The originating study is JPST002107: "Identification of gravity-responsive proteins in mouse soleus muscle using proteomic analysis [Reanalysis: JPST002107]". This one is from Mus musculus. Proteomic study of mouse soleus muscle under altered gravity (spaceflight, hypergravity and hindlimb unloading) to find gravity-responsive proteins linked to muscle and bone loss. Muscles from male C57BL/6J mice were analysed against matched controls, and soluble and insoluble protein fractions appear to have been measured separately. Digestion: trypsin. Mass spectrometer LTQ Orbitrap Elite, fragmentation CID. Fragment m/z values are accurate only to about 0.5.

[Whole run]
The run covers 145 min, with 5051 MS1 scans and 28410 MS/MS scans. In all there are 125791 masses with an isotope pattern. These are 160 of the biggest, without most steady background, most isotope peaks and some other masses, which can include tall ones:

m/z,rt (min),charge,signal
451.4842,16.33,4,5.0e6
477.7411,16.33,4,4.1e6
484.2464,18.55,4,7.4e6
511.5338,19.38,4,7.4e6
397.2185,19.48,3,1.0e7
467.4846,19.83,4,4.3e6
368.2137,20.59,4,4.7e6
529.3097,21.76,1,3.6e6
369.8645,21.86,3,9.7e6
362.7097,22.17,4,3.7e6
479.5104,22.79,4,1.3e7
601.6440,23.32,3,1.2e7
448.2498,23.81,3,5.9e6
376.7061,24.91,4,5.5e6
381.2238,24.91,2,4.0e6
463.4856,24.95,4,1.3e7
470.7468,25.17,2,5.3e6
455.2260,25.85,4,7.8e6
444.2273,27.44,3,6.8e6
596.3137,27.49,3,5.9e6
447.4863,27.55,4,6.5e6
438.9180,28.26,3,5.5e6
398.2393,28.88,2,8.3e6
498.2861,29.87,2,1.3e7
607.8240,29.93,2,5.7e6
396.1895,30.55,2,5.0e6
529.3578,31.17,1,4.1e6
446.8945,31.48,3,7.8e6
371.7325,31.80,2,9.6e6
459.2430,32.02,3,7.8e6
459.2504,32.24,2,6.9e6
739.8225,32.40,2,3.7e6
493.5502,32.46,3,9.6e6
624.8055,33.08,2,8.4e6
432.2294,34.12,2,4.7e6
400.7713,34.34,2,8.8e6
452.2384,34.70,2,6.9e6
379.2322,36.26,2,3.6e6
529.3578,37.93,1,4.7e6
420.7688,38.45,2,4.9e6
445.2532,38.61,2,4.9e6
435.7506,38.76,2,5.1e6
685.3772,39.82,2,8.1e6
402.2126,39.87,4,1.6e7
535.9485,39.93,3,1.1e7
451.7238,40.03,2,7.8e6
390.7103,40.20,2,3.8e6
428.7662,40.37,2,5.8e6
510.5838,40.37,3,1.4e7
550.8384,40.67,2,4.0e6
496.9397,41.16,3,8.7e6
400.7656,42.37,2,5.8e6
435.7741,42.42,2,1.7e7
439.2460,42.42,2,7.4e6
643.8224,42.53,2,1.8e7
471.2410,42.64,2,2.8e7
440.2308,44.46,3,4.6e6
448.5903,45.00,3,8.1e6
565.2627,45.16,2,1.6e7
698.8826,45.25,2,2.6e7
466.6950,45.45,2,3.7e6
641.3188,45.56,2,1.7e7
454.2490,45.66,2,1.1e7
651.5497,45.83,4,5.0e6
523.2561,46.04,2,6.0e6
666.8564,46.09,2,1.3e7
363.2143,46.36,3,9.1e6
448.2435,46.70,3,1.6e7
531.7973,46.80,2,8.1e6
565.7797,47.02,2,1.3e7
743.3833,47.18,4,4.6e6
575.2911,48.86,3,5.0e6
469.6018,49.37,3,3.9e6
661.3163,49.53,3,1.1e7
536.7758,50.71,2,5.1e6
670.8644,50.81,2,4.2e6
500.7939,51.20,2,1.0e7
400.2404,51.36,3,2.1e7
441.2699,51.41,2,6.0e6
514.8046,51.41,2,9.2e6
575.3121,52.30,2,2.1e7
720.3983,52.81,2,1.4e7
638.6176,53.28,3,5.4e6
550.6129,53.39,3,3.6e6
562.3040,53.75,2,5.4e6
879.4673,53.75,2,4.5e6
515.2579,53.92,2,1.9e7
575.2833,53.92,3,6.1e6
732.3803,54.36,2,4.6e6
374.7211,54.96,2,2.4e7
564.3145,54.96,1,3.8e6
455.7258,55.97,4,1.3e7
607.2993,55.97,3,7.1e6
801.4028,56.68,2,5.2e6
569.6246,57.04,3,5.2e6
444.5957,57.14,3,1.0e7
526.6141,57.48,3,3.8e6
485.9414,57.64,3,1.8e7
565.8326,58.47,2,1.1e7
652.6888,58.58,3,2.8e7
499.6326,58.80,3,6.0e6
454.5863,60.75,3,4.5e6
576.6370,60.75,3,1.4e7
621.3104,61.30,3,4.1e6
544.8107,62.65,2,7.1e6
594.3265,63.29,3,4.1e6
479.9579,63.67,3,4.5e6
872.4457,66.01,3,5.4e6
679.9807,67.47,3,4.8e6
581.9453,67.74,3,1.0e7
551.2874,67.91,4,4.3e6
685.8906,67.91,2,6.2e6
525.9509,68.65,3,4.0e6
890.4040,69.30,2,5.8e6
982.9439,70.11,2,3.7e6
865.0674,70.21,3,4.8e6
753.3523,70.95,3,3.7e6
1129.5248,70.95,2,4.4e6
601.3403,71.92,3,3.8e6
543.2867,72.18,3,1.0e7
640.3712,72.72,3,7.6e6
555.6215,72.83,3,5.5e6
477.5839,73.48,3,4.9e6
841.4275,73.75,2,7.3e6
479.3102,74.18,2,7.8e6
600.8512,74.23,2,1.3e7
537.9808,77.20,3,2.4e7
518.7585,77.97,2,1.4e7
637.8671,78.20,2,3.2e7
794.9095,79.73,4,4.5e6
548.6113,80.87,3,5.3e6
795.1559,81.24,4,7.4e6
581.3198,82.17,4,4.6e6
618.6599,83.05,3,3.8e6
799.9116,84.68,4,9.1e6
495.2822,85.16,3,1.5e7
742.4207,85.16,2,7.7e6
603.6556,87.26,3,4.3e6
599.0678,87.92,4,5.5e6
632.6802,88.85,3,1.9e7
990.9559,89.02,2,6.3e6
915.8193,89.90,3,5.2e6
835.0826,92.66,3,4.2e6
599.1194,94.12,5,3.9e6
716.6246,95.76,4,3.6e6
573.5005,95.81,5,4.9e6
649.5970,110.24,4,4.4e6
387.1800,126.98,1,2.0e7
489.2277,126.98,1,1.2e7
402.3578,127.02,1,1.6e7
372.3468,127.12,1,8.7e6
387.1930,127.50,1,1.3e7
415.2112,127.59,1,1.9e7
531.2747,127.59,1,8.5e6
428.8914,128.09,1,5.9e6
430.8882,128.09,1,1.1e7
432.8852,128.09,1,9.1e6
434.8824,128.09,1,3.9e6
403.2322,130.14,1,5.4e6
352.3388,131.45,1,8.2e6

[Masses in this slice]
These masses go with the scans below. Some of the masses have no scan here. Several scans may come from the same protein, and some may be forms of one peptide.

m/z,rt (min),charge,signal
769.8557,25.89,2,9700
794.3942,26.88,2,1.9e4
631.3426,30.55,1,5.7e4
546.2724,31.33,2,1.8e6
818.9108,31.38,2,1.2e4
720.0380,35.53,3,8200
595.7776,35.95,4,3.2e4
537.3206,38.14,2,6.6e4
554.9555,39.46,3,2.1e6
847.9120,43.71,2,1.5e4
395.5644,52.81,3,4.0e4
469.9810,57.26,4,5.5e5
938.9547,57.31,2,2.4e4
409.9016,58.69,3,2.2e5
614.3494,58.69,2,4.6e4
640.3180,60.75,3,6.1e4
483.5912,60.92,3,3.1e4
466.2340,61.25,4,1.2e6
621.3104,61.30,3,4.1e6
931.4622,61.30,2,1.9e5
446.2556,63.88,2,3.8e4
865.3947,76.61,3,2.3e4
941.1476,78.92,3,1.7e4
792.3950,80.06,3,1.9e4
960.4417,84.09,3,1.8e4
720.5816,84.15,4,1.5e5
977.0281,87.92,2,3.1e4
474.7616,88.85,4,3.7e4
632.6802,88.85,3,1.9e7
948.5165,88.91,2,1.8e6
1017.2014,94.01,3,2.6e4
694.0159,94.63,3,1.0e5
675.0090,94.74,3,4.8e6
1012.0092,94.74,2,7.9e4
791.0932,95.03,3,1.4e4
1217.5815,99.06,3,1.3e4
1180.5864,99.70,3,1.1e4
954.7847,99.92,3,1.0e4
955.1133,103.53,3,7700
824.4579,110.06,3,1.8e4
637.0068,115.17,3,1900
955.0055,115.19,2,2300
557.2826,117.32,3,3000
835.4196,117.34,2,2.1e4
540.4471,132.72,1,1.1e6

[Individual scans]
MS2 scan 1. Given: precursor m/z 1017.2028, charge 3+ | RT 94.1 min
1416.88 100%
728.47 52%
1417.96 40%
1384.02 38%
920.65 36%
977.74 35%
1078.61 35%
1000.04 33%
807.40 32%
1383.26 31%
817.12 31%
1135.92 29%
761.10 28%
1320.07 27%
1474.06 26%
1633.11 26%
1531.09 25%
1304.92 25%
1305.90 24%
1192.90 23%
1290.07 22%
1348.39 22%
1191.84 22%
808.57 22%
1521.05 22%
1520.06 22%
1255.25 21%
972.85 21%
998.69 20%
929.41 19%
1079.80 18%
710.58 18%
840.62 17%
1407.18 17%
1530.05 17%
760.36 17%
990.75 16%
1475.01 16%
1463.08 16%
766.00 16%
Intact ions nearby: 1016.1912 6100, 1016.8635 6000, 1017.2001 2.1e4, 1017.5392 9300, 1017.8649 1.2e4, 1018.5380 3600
Peak identities:
807.40  y7+
920.65  y8+
1078.61  y10+
1191.84  y11+
1320.07  y13+
1416.88  y14+
1530.05  y15+
1290.07  y26++
1521.05  b15+
761.10  b15++
1348.39  b27++
1384.02  b28++
710.58  b7-NH3+
977.74  b20-H2O++
1079.80  y10+ iso1
1417.96  y14+ iso1
Potential peptides:
* K(+58.01)VADALANAAGHLDDLPGALSALSDLHAHK - 0.30

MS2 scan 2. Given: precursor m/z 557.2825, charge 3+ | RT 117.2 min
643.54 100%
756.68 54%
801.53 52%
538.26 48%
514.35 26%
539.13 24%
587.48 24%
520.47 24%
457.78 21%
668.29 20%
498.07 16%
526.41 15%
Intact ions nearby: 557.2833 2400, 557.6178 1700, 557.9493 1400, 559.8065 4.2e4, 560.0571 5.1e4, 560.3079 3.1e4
Peak identities:
643.54  y4+
756.68  y5+
587.48  b5+
801.53  b7+
457.78  b8++
514.35  b9++
Potential peptides:
* C(+57.02)SEPLVDLIYFWK - 0.90

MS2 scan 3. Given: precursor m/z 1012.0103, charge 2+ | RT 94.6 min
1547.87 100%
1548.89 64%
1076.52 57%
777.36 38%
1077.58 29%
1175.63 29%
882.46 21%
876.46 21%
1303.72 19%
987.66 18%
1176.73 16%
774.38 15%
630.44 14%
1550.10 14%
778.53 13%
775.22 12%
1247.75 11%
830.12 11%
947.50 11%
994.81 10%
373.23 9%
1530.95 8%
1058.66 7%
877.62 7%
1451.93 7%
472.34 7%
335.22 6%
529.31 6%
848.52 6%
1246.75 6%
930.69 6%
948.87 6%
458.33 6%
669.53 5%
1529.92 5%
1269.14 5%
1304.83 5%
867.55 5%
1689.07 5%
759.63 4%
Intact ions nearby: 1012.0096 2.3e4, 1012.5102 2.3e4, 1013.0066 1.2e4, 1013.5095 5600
Peak identities:
335.22  y3+
472.34  y4+
529.31  y5+
630.44  y6+
777.36  y7+
876.46  y8+
1076.52  y10+
1175.63  y11+
1303.72  y12+
1547.87  y14+
774.38  y14++
848.52  b7+
947.50  b8+
1246.75  b11+
1058.66  y10-H2O+
1529.92  y14-H2O+
458.33  b4-H2O+
778.53  y7+ iso1
877.62  y8+ iso1
1077.58  y10+ iso1
1176.73  y11+ iso1
1304.83  y12+ iso1
1548.89  y14+ iso1
Potential peptides:
* FLSQPFQVAEVFTGHMGK - 0.99

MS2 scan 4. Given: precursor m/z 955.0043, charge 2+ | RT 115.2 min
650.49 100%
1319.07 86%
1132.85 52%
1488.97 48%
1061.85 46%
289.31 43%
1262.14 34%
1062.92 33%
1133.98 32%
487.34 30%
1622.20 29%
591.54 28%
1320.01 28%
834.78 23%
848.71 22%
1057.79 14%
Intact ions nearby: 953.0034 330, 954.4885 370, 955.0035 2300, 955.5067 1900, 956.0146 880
Peak identities:
289.31  y3+
487.34  y5+
650.49  y6+
834.78  y8+
1061.85  y10+
1132.85  y11+
1262.14  y12+
1319.07  y13+
1488.97  y15+
591.54  b5+
848.71  b8+
1057.79  b10-H2O+
1062.92  y10+ iso1
1133.98  y11+ iso1
1320.01  y13+ iso1
Potential peptides:
* C(+57.02)LFGLGEALNAIYVVGGR - 0.99

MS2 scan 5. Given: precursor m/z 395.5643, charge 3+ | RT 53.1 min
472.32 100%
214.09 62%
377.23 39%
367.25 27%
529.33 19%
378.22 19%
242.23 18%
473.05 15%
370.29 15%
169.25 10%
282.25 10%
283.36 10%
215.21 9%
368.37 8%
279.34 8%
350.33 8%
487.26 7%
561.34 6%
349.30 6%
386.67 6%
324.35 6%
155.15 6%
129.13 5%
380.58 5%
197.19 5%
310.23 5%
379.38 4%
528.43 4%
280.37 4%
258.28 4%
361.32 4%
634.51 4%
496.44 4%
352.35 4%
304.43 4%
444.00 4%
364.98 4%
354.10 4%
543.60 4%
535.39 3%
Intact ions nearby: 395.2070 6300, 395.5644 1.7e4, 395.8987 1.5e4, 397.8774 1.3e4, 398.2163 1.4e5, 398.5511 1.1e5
Peak identities:
370.29  b7++
Potential peptides:
* QEKAKGPVATR - 0.45

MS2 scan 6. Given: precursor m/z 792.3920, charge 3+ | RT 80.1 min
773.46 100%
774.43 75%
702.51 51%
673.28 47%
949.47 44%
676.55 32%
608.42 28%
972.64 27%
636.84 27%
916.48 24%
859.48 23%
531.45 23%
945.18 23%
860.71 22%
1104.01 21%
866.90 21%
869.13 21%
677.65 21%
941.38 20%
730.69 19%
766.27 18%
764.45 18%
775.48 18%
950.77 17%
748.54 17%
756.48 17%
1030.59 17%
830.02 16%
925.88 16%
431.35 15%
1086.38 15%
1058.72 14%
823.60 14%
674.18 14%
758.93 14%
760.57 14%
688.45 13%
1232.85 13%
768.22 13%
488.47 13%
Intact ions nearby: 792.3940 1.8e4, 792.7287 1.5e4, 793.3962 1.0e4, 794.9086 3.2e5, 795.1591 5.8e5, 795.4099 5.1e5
Peak identities:
730.69  y7+
859.48  y8+
972.64  y9+
1232.85  y11+
673.28  b6+
949.47  b8+
636.84  b10++
702.51  b11++
823.60  b13++
866.90  b14++
945.18  b16++
1058.72  b18++
758.93  b12++ or y19+++
674.18  b6+ iso1
Potential peptides:
* TREGNDLYH(+57.02)EMIESGVINLK - 0.50
* TREGNDLYHE(+57.02)MIESGVINLK - 0.20

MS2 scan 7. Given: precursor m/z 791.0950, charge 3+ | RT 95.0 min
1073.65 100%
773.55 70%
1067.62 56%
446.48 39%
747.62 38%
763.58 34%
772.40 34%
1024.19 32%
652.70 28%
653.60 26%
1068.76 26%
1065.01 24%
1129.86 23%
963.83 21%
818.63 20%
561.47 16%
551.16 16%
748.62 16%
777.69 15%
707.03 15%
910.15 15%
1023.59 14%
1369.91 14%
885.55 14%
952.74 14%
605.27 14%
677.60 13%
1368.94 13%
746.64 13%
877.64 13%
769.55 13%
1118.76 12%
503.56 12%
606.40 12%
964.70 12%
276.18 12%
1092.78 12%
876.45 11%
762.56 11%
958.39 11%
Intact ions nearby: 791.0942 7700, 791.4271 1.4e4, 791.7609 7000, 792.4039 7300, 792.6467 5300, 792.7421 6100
Peak identities:
446.48  y4+
561.47  y5+
747.62  y6+
818.63  y7+
1118.76  y9+
1023.59  y16++
1129.86  y18++
952.74  b8+
1067.62  b9+
1368.94  b11+
777.69  b12++
963.83  b15++
551.16  y9-H2O++
748.62  y6+ iso1
1068.76  b9+ iso1
Potential peptides:
* ILVDLERLDWDK(+57.02)AWDVTVK - 0.65
* ILVDLERLDWD(+57.02)KAWDVTVK - 0.10

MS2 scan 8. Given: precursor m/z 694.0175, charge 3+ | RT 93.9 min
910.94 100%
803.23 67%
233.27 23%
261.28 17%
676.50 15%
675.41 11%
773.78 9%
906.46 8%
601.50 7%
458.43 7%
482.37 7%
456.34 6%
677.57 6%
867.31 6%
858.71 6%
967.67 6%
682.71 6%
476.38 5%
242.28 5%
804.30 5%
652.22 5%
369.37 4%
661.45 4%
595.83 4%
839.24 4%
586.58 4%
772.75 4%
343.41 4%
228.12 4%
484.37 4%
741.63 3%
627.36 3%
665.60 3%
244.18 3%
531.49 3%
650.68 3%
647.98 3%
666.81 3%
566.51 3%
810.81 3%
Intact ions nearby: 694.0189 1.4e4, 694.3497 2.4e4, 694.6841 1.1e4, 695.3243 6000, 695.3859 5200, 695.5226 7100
Peak identities:
803.23  y14++
910.94  y16++
261.28  b2+
476.38  b4+
233.27  a2+
Potential peptides:
* FLSQPFQVAEVFTGH(+57.02)MGK - 0.20
* FLSQPFQVAE(+57.02)VFTGHMGK - 0.10
* FLSQPFQVAEVFTGHM(+57.02)GK - 0.05

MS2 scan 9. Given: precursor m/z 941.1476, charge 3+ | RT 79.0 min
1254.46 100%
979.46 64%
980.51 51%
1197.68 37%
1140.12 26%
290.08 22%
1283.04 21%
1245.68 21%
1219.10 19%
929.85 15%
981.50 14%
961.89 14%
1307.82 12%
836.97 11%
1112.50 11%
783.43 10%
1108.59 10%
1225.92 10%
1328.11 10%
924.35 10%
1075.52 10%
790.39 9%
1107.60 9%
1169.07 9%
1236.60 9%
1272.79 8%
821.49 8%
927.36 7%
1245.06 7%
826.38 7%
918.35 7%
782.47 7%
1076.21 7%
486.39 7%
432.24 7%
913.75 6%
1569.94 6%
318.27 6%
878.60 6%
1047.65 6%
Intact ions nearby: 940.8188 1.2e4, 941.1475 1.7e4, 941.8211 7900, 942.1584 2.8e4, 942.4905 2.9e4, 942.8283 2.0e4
Peak identities:
783.43  y6+
979.46  y8+
1108.59  y9+
1236.60  y10+
1307.82  y11+
1047.65  y18++
1112.50  y19++
1169.07  y20++
1219.10  y21++
1283.04  y22++
980.51  y8+ iso1
Potential peptides:
* QKEVNENFAIDLIAQQ(+0.98)PVNEVEHR - 0.30
* QKEVNENFAIDLIAQ(+0.98)QPVNEVEHR - 0.30
* QKEVNEN(+0.98)FAIDLIAQQPVNEVEHR - 0.15
* QKEVNENFAIDLIAQQPVN(+0.98)EVEHR - 0.05

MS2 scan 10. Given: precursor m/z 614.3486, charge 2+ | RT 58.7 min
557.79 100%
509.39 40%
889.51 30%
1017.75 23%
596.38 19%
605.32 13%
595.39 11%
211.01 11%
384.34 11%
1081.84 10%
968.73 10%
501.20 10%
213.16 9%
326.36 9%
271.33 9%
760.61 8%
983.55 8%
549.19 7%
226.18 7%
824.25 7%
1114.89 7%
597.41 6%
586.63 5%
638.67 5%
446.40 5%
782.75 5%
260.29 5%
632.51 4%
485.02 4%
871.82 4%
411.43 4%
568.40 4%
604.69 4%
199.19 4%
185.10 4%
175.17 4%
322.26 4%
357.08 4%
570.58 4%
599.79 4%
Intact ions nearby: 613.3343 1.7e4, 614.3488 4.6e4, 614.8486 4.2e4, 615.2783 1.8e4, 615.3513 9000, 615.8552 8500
Peak identities:
260.29  y2+
446.40  y3+
632.51  y4+
760.61  y5+
889.51  y6+
1017.75  y7+
509.39  y7++
1114.89  y8+
557.79  y8++
596.38  b5+
782.75  b6+
968.73  b7+
1081.84  b8+
871.82  y6-H2O+
322.26  b3-NH3+
605.32  parent-H2O++
597.41  b5+ iso1
Potential peptides:
* IPKEQWWLK - 0.99

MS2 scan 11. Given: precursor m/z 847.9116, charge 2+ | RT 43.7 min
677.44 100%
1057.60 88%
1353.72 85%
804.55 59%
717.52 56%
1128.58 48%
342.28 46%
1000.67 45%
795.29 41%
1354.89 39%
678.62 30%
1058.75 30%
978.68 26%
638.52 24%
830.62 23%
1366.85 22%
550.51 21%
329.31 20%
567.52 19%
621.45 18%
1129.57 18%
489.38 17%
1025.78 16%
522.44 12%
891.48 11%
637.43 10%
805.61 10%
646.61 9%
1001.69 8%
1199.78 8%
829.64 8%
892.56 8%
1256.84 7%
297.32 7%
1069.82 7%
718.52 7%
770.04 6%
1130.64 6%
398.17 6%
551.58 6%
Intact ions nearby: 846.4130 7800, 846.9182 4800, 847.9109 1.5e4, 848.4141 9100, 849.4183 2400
Peak identities:
329.31  y3+
489.38  y4+
717.52  y6+
804.55  y7+
1000.67  y9+
1057.60  y10+
1128.58  y11+
1199.78  y12+
1256.84  y13+
1353.72  y14+
677.44  y14++
770.04  y16++
342.28  b3+
567.52  b6+
638.52  b7+
891.48  b10+
978.68  b11+
1366.85  b14+
550.51  b6-NH3+
621.45  b7-NH3+
551.58  b6-NH3+ iso1
718.52  y6+ iso1
805.61  y7+ iso1
892.56  b10+ iso1
1001.69  y9+ iso1
1058.75  y10+ iso1
1129.57  y11+ iso1
1354.89  y14+ iso1
Potential peptides:
* (+57.02)-VGQPGAAGPVSPMC(+57.02)PGR - 0.65

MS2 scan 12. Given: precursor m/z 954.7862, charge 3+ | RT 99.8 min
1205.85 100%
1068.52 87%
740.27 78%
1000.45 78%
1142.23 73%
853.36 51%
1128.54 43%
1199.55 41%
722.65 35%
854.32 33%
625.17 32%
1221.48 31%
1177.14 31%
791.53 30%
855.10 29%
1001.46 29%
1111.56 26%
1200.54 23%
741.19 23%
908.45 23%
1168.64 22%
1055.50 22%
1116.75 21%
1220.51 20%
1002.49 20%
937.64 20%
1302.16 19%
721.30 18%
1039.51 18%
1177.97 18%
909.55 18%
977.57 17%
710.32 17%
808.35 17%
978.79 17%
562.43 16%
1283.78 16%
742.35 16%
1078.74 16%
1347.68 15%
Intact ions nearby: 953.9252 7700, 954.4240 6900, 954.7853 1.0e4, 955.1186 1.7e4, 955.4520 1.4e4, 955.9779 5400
Peak identities:
791.53  y7+
977.57  y8+
1078.74  y9+
1039.51  y18++
1068.52  y19++
1177.14  y21++
1220.51  y22++
1199.55  b12+
710.32  b7-H2O+
1302.16  y23++ or b24++
1200.54  b12+ iso1
Potential peptides:
* DGSYSAFGDQNGEREGNTWLTAFVLK - 0.90

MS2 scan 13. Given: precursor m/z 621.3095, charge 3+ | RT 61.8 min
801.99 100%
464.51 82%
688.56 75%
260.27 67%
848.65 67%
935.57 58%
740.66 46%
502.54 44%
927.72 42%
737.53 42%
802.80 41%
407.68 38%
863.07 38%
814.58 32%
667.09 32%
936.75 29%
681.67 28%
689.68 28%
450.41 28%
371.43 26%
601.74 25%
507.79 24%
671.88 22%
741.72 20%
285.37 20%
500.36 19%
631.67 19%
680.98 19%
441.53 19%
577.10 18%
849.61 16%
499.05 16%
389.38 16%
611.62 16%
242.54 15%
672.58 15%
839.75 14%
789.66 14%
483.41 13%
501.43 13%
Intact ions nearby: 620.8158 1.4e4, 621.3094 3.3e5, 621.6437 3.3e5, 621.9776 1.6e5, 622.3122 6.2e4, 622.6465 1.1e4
Peak identities:
260.27  y2+
389.38  y3+
502.54  y4+
601.74  y5+
688.56  y6+
848.65  y7+
935.57  y8+
789.66  y13++
863.07  y14++
285.37  b2+
441.53  b3+
814.58  b6+
927.72  b7+
464.51  b7++
507.79  b8++
631.67  b10++
680.98  b11++
737.53  b12++
801.99  b13++
371.43  y3-H2O+
499.05  b8-H2O++
689.68  y6+ iso1
849.61  y7+ iso1
936.75  y8+ iso1
Potential peptides:
* HFRDEELSC(+57.02)SVLELK - 0.99

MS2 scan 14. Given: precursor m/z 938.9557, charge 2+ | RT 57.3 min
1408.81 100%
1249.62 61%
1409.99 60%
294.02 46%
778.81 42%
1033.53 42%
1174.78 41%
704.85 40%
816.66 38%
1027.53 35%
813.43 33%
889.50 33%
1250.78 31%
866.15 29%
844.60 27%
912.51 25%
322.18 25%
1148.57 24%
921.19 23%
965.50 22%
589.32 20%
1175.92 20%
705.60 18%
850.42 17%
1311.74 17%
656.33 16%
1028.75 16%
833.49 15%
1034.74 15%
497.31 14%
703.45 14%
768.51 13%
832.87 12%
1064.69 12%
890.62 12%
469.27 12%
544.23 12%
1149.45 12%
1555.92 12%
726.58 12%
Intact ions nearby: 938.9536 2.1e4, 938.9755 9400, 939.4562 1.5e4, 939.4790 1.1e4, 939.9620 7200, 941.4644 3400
Peak identities:
703.45  y5+
850.42  y6+
1064.69  y8+
544.23  b4+
813.43  b6+
1027.53  b8+
1174.78  b9+
833.49  y6-NH3+
1175.92  b9+ iso1
Potential peptides:
* (+42.01)-MDRVLRDVFDYSYR - 0.90

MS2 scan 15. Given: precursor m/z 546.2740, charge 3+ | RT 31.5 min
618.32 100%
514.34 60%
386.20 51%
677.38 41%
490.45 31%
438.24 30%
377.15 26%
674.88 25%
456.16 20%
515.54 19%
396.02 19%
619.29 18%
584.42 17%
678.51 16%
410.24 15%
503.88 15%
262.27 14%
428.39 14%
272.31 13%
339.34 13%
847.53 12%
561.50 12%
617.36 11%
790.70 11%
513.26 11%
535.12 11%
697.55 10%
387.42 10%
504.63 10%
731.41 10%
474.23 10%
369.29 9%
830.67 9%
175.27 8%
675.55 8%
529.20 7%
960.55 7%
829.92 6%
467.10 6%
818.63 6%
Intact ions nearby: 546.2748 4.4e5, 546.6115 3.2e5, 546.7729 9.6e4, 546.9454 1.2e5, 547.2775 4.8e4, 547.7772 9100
Peak identities:
175.27  y1+
272.31  y2+
386.20  y3+
514.34  y4+
677.38  y5+
339.34  y5++
790.70  y6+
396.02  y6++
503.88  y8++
847.53  b7+
960.55  b8+
456.16  b11+++
369.29  y3-NH3+ or y9+++
617.36  y10++ or b10-H2O++
678.51  y5+ iso1
Potential peptides:
* C(+57.02)QDKVSELYKNPR - 0.99

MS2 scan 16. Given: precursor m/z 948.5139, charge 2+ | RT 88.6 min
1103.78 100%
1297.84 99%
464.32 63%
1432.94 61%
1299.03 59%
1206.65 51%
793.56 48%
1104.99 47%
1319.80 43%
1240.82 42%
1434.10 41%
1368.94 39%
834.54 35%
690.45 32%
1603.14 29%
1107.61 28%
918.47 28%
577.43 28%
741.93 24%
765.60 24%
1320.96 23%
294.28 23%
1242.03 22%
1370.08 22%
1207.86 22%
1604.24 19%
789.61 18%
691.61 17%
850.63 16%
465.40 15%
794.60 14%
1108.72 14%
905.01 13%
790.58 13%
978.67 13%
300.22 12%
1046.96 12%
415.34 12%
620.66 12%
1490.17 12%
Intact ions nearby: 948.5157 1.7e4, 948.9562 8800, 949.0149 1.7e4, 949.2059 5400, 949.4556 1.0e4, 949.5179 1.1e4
Peak identities:
294.28  y2+
464.32  y4+
577.43  y5+
690.45  y6+
789.61  y7+
918.47  y8+
1046.96  y9+
1103.78  y10+
1240.82  y11+
1297.84  y12+
1368.94  y13+
834.54  y16++
300.22  b3+
415.34  b4+
793.56  b8+
850.63  b9+
978.67  b10+
1107.61  b11+
1206.65  b12+
1319.80  b13+
1432.94  b14+
1603.14  b16+
765.60  a8+
465.40  y4+ iso1
691.61  y6+ iso1
794.60  b8+ iso1
1108.72  b11+ iso1
1299.03  y12+ iso1
1320.96  b13+ iso1
1370.08  y13+ iso1
1434.10  b14+ iso1
1604.24  b16+ iso1
Potential peptides:
* VEADLAGHGQEVLIGLFK - 0.99

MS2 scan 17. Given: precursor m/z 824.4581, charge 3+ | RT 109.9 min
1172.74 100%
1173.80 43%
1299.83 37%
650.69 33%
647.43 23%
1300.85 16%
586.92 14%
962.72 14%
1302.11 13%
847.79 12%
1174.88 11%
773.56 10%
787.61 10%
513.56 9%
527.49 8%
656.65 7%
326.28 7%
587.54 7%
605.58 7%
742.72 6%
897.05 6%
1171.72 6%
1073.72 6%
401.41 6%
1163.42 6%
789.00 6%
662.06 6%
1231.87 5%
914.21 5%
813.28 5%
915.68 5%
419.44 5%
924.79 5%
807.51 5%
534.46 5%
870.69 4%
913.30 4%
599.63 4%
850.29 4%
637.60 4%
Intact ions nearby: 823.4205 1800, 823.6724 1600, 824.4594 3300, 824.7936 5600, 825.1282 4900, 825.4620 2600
Peak identities:
419.44  y3+
534.46  y4+
647.43  y5+
962.72  y8+
1172.74  y10+
586.92  y10++
850.29  y15++
513.56  b5+
773.56  b7+
1299.83  b12+
650.69  b12++
813.28  b15++
913.30  b17++
1163.42  y21-H2O++
1173.80  y10+ iso1
1300.85  b12+ iso1
Potential peptides:
* KLSAIMEKGELVPLDTVLDMLR - 0.90

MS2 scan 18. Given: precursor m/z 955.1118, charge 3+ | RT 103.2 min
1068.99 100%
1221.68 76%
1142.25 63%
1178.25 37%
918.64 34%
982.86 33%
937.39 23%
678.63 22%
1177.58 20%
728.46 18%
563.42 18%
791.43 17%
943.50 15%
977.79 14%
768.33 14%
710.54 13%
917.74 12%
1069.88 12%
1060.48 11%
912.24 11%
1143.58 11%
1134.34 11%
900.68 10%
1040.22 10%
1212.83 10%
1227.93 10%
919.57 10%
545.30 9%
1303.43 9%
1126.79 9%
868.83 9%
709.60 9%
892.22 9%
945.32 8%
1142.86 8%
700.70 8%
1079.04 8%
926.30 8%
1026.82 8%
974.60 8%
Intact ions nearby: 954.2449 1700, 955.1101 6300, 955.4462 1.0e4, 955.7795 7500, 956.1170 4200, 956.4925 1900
Peak identities:
678.63  y6+
977.79  y8+
768.33  y13++
918.64  y16++
982.86  y17++
1040.22  y18++
1068.99  y19++
1142.25  y20++
728.46  b7+
1143.58  b11+
563.42  b6-H2O+
710.54  b7-H2O+
Potential peptides:
* DGSYSAFGDQN(+0.98)GEREGNTWLTAFVLK - 0.75
* DGSYSAFGDQ(+0.98)NGEREGNTWLTAFVLK - 0.10

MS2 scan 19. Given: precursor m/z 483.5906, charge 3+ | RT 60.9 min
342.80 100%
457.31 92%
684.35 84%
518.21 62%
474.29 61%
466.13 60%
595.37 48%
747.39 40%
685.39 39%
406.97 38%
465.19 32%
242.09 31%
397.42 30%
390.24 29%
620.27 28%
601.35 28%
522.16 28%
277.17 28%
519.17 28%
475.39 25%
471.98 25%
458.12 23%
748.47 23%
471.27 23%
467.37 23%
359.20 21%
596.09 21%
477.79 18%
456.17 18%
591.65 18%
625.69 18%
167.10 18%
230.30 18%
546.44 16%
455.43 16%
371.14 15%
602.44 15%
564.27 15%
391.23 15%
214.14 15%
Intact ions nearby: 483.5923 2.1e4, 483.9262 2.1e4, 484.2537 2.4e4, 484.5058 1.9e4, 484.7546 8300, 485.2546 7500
Peak identities:
359.20  y3+
474.29  y4+
684.35  y6+
342.80  y6++
457.31  y8++
522.16  y9++
595.37  y10++
397.42  y10+++
456.17  y4-H2O+
242.09  b2-H2O+
518.21  b4-H2O+
620.27  b5-NH3+
406.97  y7++ or b3+
477.79  parent-H2O+++
475.39  y4+ iso1
685.39  y6+ iso1
Potential peptides:
* QMFETKPLDALR - 0.99

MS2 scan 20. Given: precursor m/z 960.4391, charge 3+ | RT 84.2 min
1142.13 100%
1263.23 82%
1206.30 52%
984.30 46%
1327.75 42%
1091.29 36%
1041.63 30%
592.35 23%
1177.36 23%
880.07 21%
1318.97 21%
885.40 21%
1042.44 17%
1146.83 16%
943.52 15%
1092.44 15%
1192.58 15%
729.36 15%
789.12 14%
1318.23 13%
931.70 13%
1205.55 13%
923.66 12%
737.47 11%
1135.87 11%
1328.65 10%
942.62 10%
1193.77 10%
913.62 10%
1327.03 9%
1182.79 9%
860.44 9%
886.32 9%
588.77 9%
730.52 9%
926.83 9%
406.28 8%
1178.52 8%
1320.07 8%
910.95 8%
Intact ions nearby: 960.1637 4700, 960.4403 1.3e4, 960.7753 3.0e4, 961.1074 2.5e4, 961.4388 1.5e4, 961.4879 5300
Peak identities:
406.28  y3+
592.35  y4+
729.36  y5+
860.44  y6+
931.70  y7+
1192.58  y9+
789.12  y12++
984.30  y15++
1041.63  y16++
1091.29  y17++
1177.36  y19++
1205.55  y20++
1327.03  y22++
913.62  b9+
1318.23  y22-H2O++
1135.87  b20-H2O++
885.40  y22+++ or a9+
1193.77  y9+ iso1
Potential peptides:
* LLENGATVDFQDRLDC(+57.02)TAMHWAC(+57.02)R - 0.99

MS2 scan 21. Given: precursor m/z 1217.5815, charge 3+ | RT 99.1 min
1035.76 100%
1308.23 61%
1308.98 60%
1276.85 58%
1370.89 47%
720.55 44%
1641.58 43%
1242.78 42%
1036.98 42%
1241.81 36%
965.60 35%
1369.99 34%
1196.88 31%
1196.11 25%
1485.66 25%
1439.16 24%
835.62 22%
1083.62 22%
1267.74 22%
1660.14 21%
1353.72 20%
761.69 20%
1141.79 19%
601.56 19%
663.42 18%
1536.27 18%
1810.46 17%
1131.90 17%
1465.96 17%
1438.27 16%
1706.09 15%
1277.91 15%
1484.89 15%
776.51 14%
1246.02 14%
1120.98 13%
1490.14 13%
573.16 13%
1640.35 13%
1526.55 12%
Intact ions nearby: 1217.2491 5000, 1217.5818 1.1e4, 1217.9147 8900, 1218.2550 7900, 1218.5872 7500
Peak identities:
720.55  y6+
835.62  y7+
1241.81  y11+
1369.99  y12+
1484.89  y13+
1120.98  y20++
1308.23  y23++
1438.27  y25++
1640.35  y28++
1035.76  b8+
1083.62  b18++
1465.96  b25++
1706.09  b14-NH3+
Potential peptides:
* KIEFEQFLPM(+15.99)MQAISNNKDQGGYEDFVEGLR at M+1 - 0.65
* KIEFEQFLPM(+15.99)MQAISNNKDQ(+0.98)GGYEDFVEGLR - 0.10

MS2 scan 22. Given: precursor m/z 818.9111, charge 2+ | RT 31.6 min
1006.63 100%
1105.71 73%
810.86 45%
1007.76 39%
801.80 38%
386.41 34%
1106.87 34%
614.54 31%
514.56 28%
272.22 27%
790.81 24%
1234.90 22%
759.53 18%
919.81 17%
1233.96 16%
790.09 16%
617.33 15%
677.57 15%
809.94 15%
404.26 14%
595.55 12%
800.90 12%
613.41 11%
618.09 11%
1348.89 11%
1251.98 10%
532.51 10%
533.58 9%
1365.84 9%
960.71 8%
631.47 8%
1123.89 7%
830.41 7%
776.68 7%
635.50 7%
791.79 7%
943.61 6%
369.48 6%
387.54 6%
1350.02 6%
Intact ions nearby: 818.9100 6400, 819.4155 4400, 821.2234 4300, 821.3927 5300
The same neutral mass as scan 15, at another charge and at about the same time. Recurring here: scan 15's b8+, y3+, y4+, y5+ and y6+.
Peak identities:
386.41  y3+
514.56  y4+
677.57  y5+
790.81  y6+
919.81  y7+
1006.63  y8+
1105.71  y9+
1233.96  y10+
1348.89  y11+
404.26  b3+
532.51  b4+
631.47  b5+
960.71  b8+
1123.89  b9+
1251.98  b10+
1365.84  b11+
369.48  y3-NH3+
613.41  b5-H2O+
614.54  b5-NH3+
830.41  b7-NH3+
943.61  b8-NH3+
272.22  b2-NH3+ or y2+
809.94  parent-H2O++
387.54  y3+ iso1
791.79  y6+ iso1
1007.76  y8+ iso1
1106.87  y9+ iso1
1350.02  y11+ iso1
Potential peptides:
* C(+57.02)QDKVSELYKNPR - 0.99

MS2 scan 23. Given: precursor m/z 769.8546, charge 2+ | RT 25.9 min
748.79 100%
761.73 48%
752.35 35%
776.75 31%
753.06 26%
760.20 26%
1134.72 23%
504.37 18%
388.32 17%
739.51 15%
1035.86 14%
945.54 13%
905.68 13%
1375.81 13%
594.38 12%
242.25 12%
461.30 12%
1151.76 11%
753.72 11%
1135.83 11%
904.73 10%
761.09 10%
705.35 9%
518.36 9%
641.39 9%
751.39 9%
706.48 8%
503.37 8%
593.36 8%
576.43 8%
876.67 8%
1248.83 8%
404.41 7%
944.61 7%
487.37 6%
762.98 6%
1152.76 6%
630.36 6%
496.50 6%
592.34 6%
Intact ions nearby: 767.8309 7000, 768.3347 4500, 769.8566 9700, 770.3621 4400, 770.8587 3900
Peak identities:
388.32  y3+
503.37  y4+
776.75  y7+
904.73  y8+
1035.86  y9+
518.36  y9++
504.37  b4+
1151.76  b10+
242.25  b2-H2O+
487.37  b4-NH3+
1134.72  b10-NH3+
1375.81  b12-NH3+
1135.83  b10-NH3+ iso1
1152.76  b10+ iso1
Potential peptides:
* (+43.01)-SEEDMKGSEDLKK - 0.35

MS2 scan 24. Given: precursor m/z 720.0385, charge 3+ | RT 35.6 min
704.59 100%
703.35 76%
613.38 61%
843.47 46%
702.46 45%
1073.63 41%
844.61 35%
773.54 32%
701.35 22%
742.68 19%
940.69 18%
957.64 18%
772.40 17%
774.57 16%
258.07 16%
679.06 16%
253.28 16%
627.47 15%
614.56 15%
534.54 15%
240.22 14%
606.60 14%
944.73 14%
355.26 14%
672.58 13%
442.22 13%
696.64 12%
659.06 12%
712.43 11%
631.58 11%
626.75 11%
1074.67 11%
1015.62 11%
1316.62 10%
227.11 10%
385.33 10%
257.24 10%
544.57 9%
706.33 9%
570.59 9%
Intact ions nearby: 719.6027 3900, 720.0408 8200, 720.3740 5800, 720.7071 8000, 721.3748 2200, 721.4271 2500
Peak identities:
613.38  y5+
957.64  y8+
442.22  b3+
701.35  b5+
772.40  b6+
843.47  b7+
1073.63  b9+
1316.62  b11+
659.06  b11++
773.54  b13++
257.24  y2-H2O+
385.33  y3-H2O+
534.54  y9-H2O++
614.56  y5+ iso1
1074.67  b9+ iso1
Potential peptides:
* (+57.02)-IRDQMAATEQDKTPLQQK - 0.70

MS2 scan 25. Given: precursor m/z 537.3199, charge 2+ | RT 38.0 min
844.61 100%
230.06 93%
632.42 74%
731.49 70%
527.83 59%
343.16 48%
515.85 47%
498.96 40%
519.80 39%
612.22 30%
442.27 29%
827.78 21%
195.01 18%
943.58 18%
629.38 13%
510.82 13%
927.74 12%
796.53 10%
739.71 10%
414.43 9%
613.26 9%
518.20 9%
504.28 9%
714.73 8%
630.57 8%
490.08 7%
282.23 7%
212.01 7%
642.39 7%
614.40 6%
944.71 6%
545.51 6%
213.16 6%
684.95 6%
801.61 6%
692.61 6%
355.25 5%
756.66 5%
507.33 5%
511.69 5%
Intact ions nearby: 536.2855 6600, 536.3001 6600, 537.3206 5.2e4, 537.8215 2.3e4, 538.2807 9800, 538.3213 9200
Peak identities:
545.51  y4+
632.42  y5+
731.49  y6+
844.61  y7+
230.06  b2+
343.16  b3+
442.27  b4+
756.66  b7+
927.74  b8+
212.01  b2-H2O+
527.83  parent-H2O++
Potential peptides:
* TQLVSNLK(+43.01)K - 0.90

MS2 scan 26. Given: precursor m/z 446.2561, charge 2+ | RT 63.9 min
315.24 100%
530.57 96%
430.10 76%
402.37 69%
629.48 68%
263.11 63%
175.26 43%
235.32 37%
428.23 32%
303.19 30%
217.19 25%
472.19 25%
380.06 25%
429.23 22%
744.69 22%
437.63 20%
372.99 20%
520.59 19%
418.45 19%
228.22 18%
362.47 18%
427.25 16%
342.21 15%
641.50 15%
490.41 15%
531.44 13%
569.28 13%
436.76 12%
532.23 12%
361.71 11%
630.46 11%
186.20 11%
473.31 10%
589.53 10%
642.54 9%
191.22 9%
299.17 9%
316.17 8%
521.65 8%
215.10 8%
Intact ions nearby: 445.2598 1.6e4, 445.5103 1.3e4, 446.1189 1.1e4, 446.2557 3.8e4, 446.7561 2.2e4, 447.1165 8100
Peak identities:
175.26  y1+
303.19  y2+
402.37  y3+
530.57  y4+
629.48  y5+
315.24  y5++
744.69  y6+
372.99  y6++
263.11  b2+
362.47  b3+
490.41  b4+
589.53  b5+
235.32  a2+
437.63  parent-H2O++
531.44  y4+ iso1
630.46  y5+ iso1
Potential peptides:
* FDVQVKR - 0.99

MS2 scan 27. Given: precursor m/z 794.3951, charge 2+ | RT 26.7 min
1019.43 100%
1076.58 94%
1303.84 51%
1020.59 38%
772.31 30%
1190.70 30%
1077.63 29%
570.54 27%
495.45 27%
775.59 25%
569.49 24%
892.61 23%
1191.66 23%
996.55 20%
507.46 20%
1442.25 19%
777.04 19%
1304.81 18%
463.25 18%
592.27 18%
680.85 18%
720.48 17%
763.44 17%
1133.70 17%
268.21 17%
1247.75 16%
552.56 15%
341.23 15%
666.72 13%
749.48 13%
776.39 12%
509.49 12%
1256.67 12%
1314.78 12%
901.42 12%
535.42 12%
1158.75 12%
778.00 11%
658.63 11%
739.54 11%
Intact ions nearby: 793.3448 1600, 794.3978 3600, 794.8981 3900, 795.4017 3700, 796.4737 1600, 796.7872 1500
Peak identities:
463.25  y4+
592.27  y5+
1019.43  y9+
1133.70  y10+
1190.70  y11+
1303.84  y12+
569.49  b5+
666.72  b6+
996.55  b9+
1256.67  b11+
268.21  b2-NH3+
552.56  b5-NH3+
1020.59  y9+ iso1
1191.66  y11+ iso1
1304.81  y12+ iso1
Potential peptides:
* K(+57.02)VLGNPSNEEMNAK - 0.30
* (+57.02)-KVLGNPSNEEMNAK - 0.25
* KVLGNPSNE(+57.02)EMNAK - 0.20

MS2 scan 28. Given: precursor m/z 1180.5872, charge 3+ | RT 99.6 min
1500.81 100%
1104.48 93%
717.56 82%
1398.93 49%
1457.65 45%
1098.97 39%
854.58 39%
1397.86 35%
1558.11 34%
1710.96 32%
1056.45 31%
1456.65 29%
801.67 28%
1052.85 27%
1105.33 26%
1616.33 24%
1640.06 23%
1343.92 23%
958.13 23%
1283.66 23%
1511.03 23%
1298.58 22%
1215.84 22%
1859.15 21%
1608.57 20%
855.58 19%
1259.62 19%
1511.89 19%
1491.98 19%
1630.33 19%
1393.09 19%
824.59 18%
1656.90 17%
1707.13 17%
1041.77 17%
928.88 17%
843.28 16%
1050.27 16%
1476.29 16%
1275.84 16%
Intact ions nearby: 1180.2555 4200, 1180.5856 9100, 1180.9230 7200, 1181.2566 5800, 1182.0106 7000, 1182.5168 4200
Peak identities:
717.56  y5+
854.58  y6+
1283.66  y10+
1398.93  y11+
1640.06  y13+
1710.96  y14+
1457.65  y25++
1500.81  y26++
1558.11  y27++
1343.92  b25++
1491.98  y26-H2O++
855.58  y6+ iso1
Potential peptides:
* DIPVDSPELKEVLGHSIAQLN(+0.98)AENDHPFYYK - 0.50
* DIPVDSPELKEVLGHSIAQ(+0.98)LNAENDHPFYYK - 0.15
* DIPVDSPELKEVLGHSIAQLNAEN(+0.98)DHPFYYK - 0.10

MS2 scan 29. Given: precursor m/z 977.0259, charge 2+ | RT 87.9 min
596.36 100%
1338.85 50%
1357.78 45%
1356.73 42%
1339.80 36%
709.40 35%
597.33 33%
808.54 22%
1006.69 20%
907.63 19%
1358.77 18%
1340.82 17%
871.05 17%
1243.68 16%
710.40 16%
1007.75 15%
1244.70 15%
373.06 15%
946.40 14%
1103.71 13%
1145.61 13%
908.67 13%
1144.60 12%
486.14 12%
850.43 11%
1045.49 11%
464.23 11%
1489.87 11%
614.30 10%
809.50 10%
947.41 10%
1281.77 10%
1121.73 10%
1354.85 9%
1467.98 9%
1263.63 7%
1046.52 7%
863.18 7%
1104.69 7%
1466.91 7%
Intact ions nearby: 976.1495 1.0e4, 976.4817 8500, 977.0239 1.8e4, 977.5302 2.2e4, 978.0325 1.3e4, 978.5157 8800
Peak identities:
464.23  y4+
1103.71  y10+
1354.85  y12+
863.18  y16++
850.43  b8+
907.63  b9+
1263.63  b12+
1489.87  b14+
908.67  b9+ iso1
1104.69  y10+ iso1
Potential peptides:
* VEADLAGH(+57.02)GQEVLIGLFK - 0.35

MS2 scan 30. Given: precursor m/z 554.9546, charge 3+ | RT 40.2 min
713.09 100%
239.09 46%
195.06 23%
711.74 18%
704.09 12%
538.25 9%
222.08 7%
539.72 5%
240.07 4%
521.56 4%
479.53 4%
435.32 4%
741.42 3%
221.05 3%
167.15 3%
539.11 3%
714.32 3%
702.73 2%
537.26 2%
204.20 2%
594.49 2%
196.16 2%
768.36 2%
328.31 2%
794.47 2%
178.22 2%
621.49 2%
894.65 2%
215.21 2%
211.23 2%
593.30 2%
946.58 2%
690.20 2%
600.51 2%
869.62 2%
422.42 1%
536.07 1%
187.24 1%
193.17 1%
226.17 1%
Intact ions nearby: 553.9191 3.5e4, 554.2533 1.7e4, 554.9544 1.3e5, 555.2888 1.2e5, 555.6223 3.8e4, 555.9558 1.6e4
Peak identities:
479.53  y3+
594.49  y4+
741.42  y5+
435.32  y6++
713.09  y11++
521.56  y12+++
239.09  b2+
794.47  b7+
704.09  y11-H2O++
221.05  b2-H2O+
538.25  a5+
Potential peptides:
* THPETLDKFDK(+57.02)FK - 0.15
* THPETLDKFD(+57.02)KFK - 0.10
* THPETLDKFDKFK(+57.02) - 0.05

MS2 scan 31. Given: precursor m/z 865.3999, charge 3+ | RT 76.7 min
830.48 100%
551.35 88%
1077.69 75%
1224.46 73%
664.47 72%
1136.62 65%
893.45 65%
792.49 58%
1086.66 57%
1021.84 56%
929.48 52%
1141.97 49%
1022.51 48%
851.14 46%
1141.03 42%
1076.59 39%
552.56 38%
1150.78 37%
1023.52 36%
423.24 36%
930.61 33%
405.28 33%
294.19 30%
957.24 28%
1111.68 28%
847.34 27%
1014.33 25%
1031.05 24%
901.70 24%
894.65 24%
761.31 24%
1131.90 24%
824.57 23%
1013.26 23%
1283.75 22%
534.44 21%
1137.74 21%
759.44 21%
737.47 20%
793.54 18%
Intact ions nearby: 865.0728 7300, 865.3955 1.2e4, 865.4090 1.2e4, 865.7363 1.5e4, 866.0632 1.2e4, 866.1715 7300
Peak identities:
294.19  y2+
423.24  y3+
551.35  y4+
664.47  y5+
792.49  y6+
893.45  y7+
1136.62  y9+
1283.75  y10+
759.44  y12++
901.70  b17++
1022.51  b19++
1086.66  b20++
1224.46  b22++
957.24  b18-H2O++
1077.69  b11+ or b20-H2O++
793.54  y6+ iso1
1137.74  y9+ iso1
Potential peptides:
* RAGAEGSSN(+0.98)VFSM(+15.99)FDQTQIQEFK - 0.50
* RAGAEGSSNVFSM(+15.99)FDQ(+0.98)TQIQEFK - 0.05

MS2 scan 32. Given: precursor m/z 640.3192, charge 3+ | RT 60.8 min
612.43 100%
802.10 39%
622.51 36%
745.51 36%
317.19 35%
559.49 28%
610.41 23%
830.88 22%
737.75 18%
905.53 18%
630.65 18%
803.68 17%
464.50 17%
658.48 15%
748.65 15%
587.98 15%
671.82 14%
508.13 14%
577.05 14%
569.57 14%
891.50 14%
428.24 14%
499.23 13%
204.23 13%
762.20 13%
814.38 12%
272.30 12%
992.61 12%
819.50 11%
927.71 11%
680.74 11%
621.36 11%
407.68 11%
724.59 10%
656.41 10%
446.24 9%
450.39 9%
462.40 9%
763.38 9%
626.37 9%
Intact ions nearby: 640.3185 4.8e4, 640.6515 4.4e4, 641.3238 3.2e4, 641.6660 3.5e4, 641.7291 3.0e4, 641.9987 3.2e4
Peak identities: none made
Potential peptides: unassigned

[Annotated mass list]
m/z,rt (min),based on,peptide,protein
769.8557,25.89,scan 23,(+43.01)-SEEDMKGSEDLKK (only a guess),"Mb, if the peptide is right"
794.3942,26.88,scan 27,K(+57.02)VLGNPSNEEMNAK (only a guess),"Myl1, if the peptide is right"
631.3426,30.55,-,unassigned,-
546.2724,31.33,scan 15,C(+57.02)QDKVSELYKNPR,Pygm
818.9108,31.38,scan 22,C(+57.02)QDKVSELYKNPR,Pygm
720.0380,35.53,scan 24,(+57.02)-IRDQMAATEQDKTPLQQK (uncertain),"Atp2a1, if the peptide is right"
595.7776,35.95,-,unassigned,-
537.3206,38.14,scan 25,TQLVSNLK(+43.01)K,Got2
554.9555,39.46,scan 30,THPETLDKFDK(+57.02)FK (only a guess),"Mb, if the peptide is right"
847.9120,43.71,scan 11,(+57.02)-VGQPGAAGPVSPMC(+57.02)PGR (uncertain),"Ahsg, if the peptide is right"
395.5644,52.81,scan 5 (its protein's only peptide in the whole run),QEKAKGPVATR (only a guess),"B3gnt6, if the peptide is right (rests on one peptide)"
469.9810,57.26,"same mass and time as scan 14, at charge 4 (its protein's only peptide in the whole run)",(+42.01)-MDRVLRDVFDYSYR,Snx25 (rests on one peptide)
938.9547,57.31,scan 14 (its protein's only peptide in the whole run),(+42.01)-MDRVLRDVFDYSYR,Snx25 (rests on one peptide)
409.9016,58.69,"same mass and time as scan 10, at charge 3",IPKEQWWLK,Pfkm (or a close relative)
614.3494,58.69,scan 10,IPKEQWWLK,Pfkm (or a close relative)
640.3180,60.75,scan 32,unassigned,-
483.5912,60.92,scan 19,QMFETKPLDALR,Xirp1
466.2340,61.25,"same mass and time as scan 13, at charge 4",HFRDEELSC(+57.02)SVLELK,Serpina3k (or a close relative)
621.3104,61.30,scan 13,HFRDEELSC(+57.02)SVLELK,Serpina3k (or a close relative)
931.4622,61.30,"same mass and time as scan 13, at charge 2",HFRDEELSC(+57.02)SVLELK,Serpina3k (or a close relative)
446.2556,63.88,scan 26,FDVQVKR,Pygm
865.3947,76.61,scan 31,RAGAEGSSN(+0.98)VFSM(+15.99)FDQTQIQEFK (only a guess),"Myl11, if the peptide is right"
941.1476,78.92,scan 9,QKEVNENFAIDLIAQQ(+0.98)PVNEVEHR (only a guess),"Ndufs6, if the peptide is right"
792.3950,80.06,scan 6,TREGNDLYH(+57.02)EMIESGVINLK (uncertain),"Atp5f1b, if the peptide is right"
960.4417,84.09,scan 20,LLENGATVDFQDRLDC(+57.02)TAMHWAC(+57.02)R,Ankrd2
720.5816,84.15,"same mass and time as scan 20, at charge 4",LLENGATVDFQDRLDC(+57.02)TAMHWAC(+57.02)R,Ankrd2
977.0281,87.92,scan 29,VEADLAGH(+57.02)GQEVLIGLFK (only a guess),"Mb, if the peptide is right"
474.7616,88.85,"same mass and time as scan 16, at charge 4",VEADLAGHGQEVLIGLFK,Mb
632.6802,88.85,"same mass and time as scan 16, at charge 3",VEADLAGHGQEVLIGLFK,Mb
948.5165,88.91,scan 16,VEADLAGHGQEVLIGLFK,Mb
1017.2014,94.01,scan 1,K(+58.01)VADALANAAGHLDDLPGALSALSDLHAHK (only a guess),"Hba-a1, if the peptide is right"
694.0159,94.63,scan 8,FLSQPFQVAEVFTGH(+57.02)MGK (only a guess),"Atp5f1b, if the peptide is right"
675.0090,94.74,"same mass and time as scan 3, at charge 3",FLSQPFQVAEVFTGHMGK,Atp5f1b
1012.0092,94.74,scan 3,FLSQPFQVAEVFTGHMGK,Atp5f1b
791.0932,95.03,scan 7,ILVDLERLDWDK(+57.02)AWDVTVK (uncertain),"Pygm, if the peptide is right"
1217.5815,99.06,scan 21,KIEFEQFLPM(+15.99)MQAISNNKDQGGYEDFVEGLR at M+1 (uncertain),"Myl1, if the peptide is right"
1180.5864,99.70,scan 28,DIPVDSPELKEVLGHSIAQLN(+0.98)AENDHPFYYK (uncertain),"Kng1, if the peptide is right"
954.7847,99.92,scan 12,DGSYSAFGDQNGEREGNTWLTAFVLK,Mug1 (or a close relative)
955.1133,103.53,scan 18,DGSYSAFGDQN(+0.98)GEREGNTWLTAFVLK (site uncertain),Mug1 (or a close relative)
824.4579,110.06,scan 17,KLSAIMEKGELVPLDTVLDMLR,Ak1
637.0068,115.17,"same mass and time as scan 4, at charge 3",C(+57.02)LFGLGEALNAIYVVGGR,Klhl40
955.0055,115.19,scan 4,C(+57.02)LFGLGEALNAIYVVGGR,Klhl40
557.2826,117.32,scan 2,C(+57.02)SEPLVDLIYFWK,Lmcd1
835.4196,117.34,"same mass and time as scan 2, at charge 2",C(+57.02)SEPLVDLIYFWK,Lmcd1
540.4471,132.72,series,"probably a PEG-type polymer or detergent, one of a series 44.026 Da apart in neutral mass",-

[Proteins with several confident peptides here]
- Scans 15, 22 and 26: 2 peptides of Glycogen phosphorylase, muscle form (Pygm, Q9WUB3). These scans cover residues 564-570 and 784-796 of its 842 residues. Scan 7 may belong here too.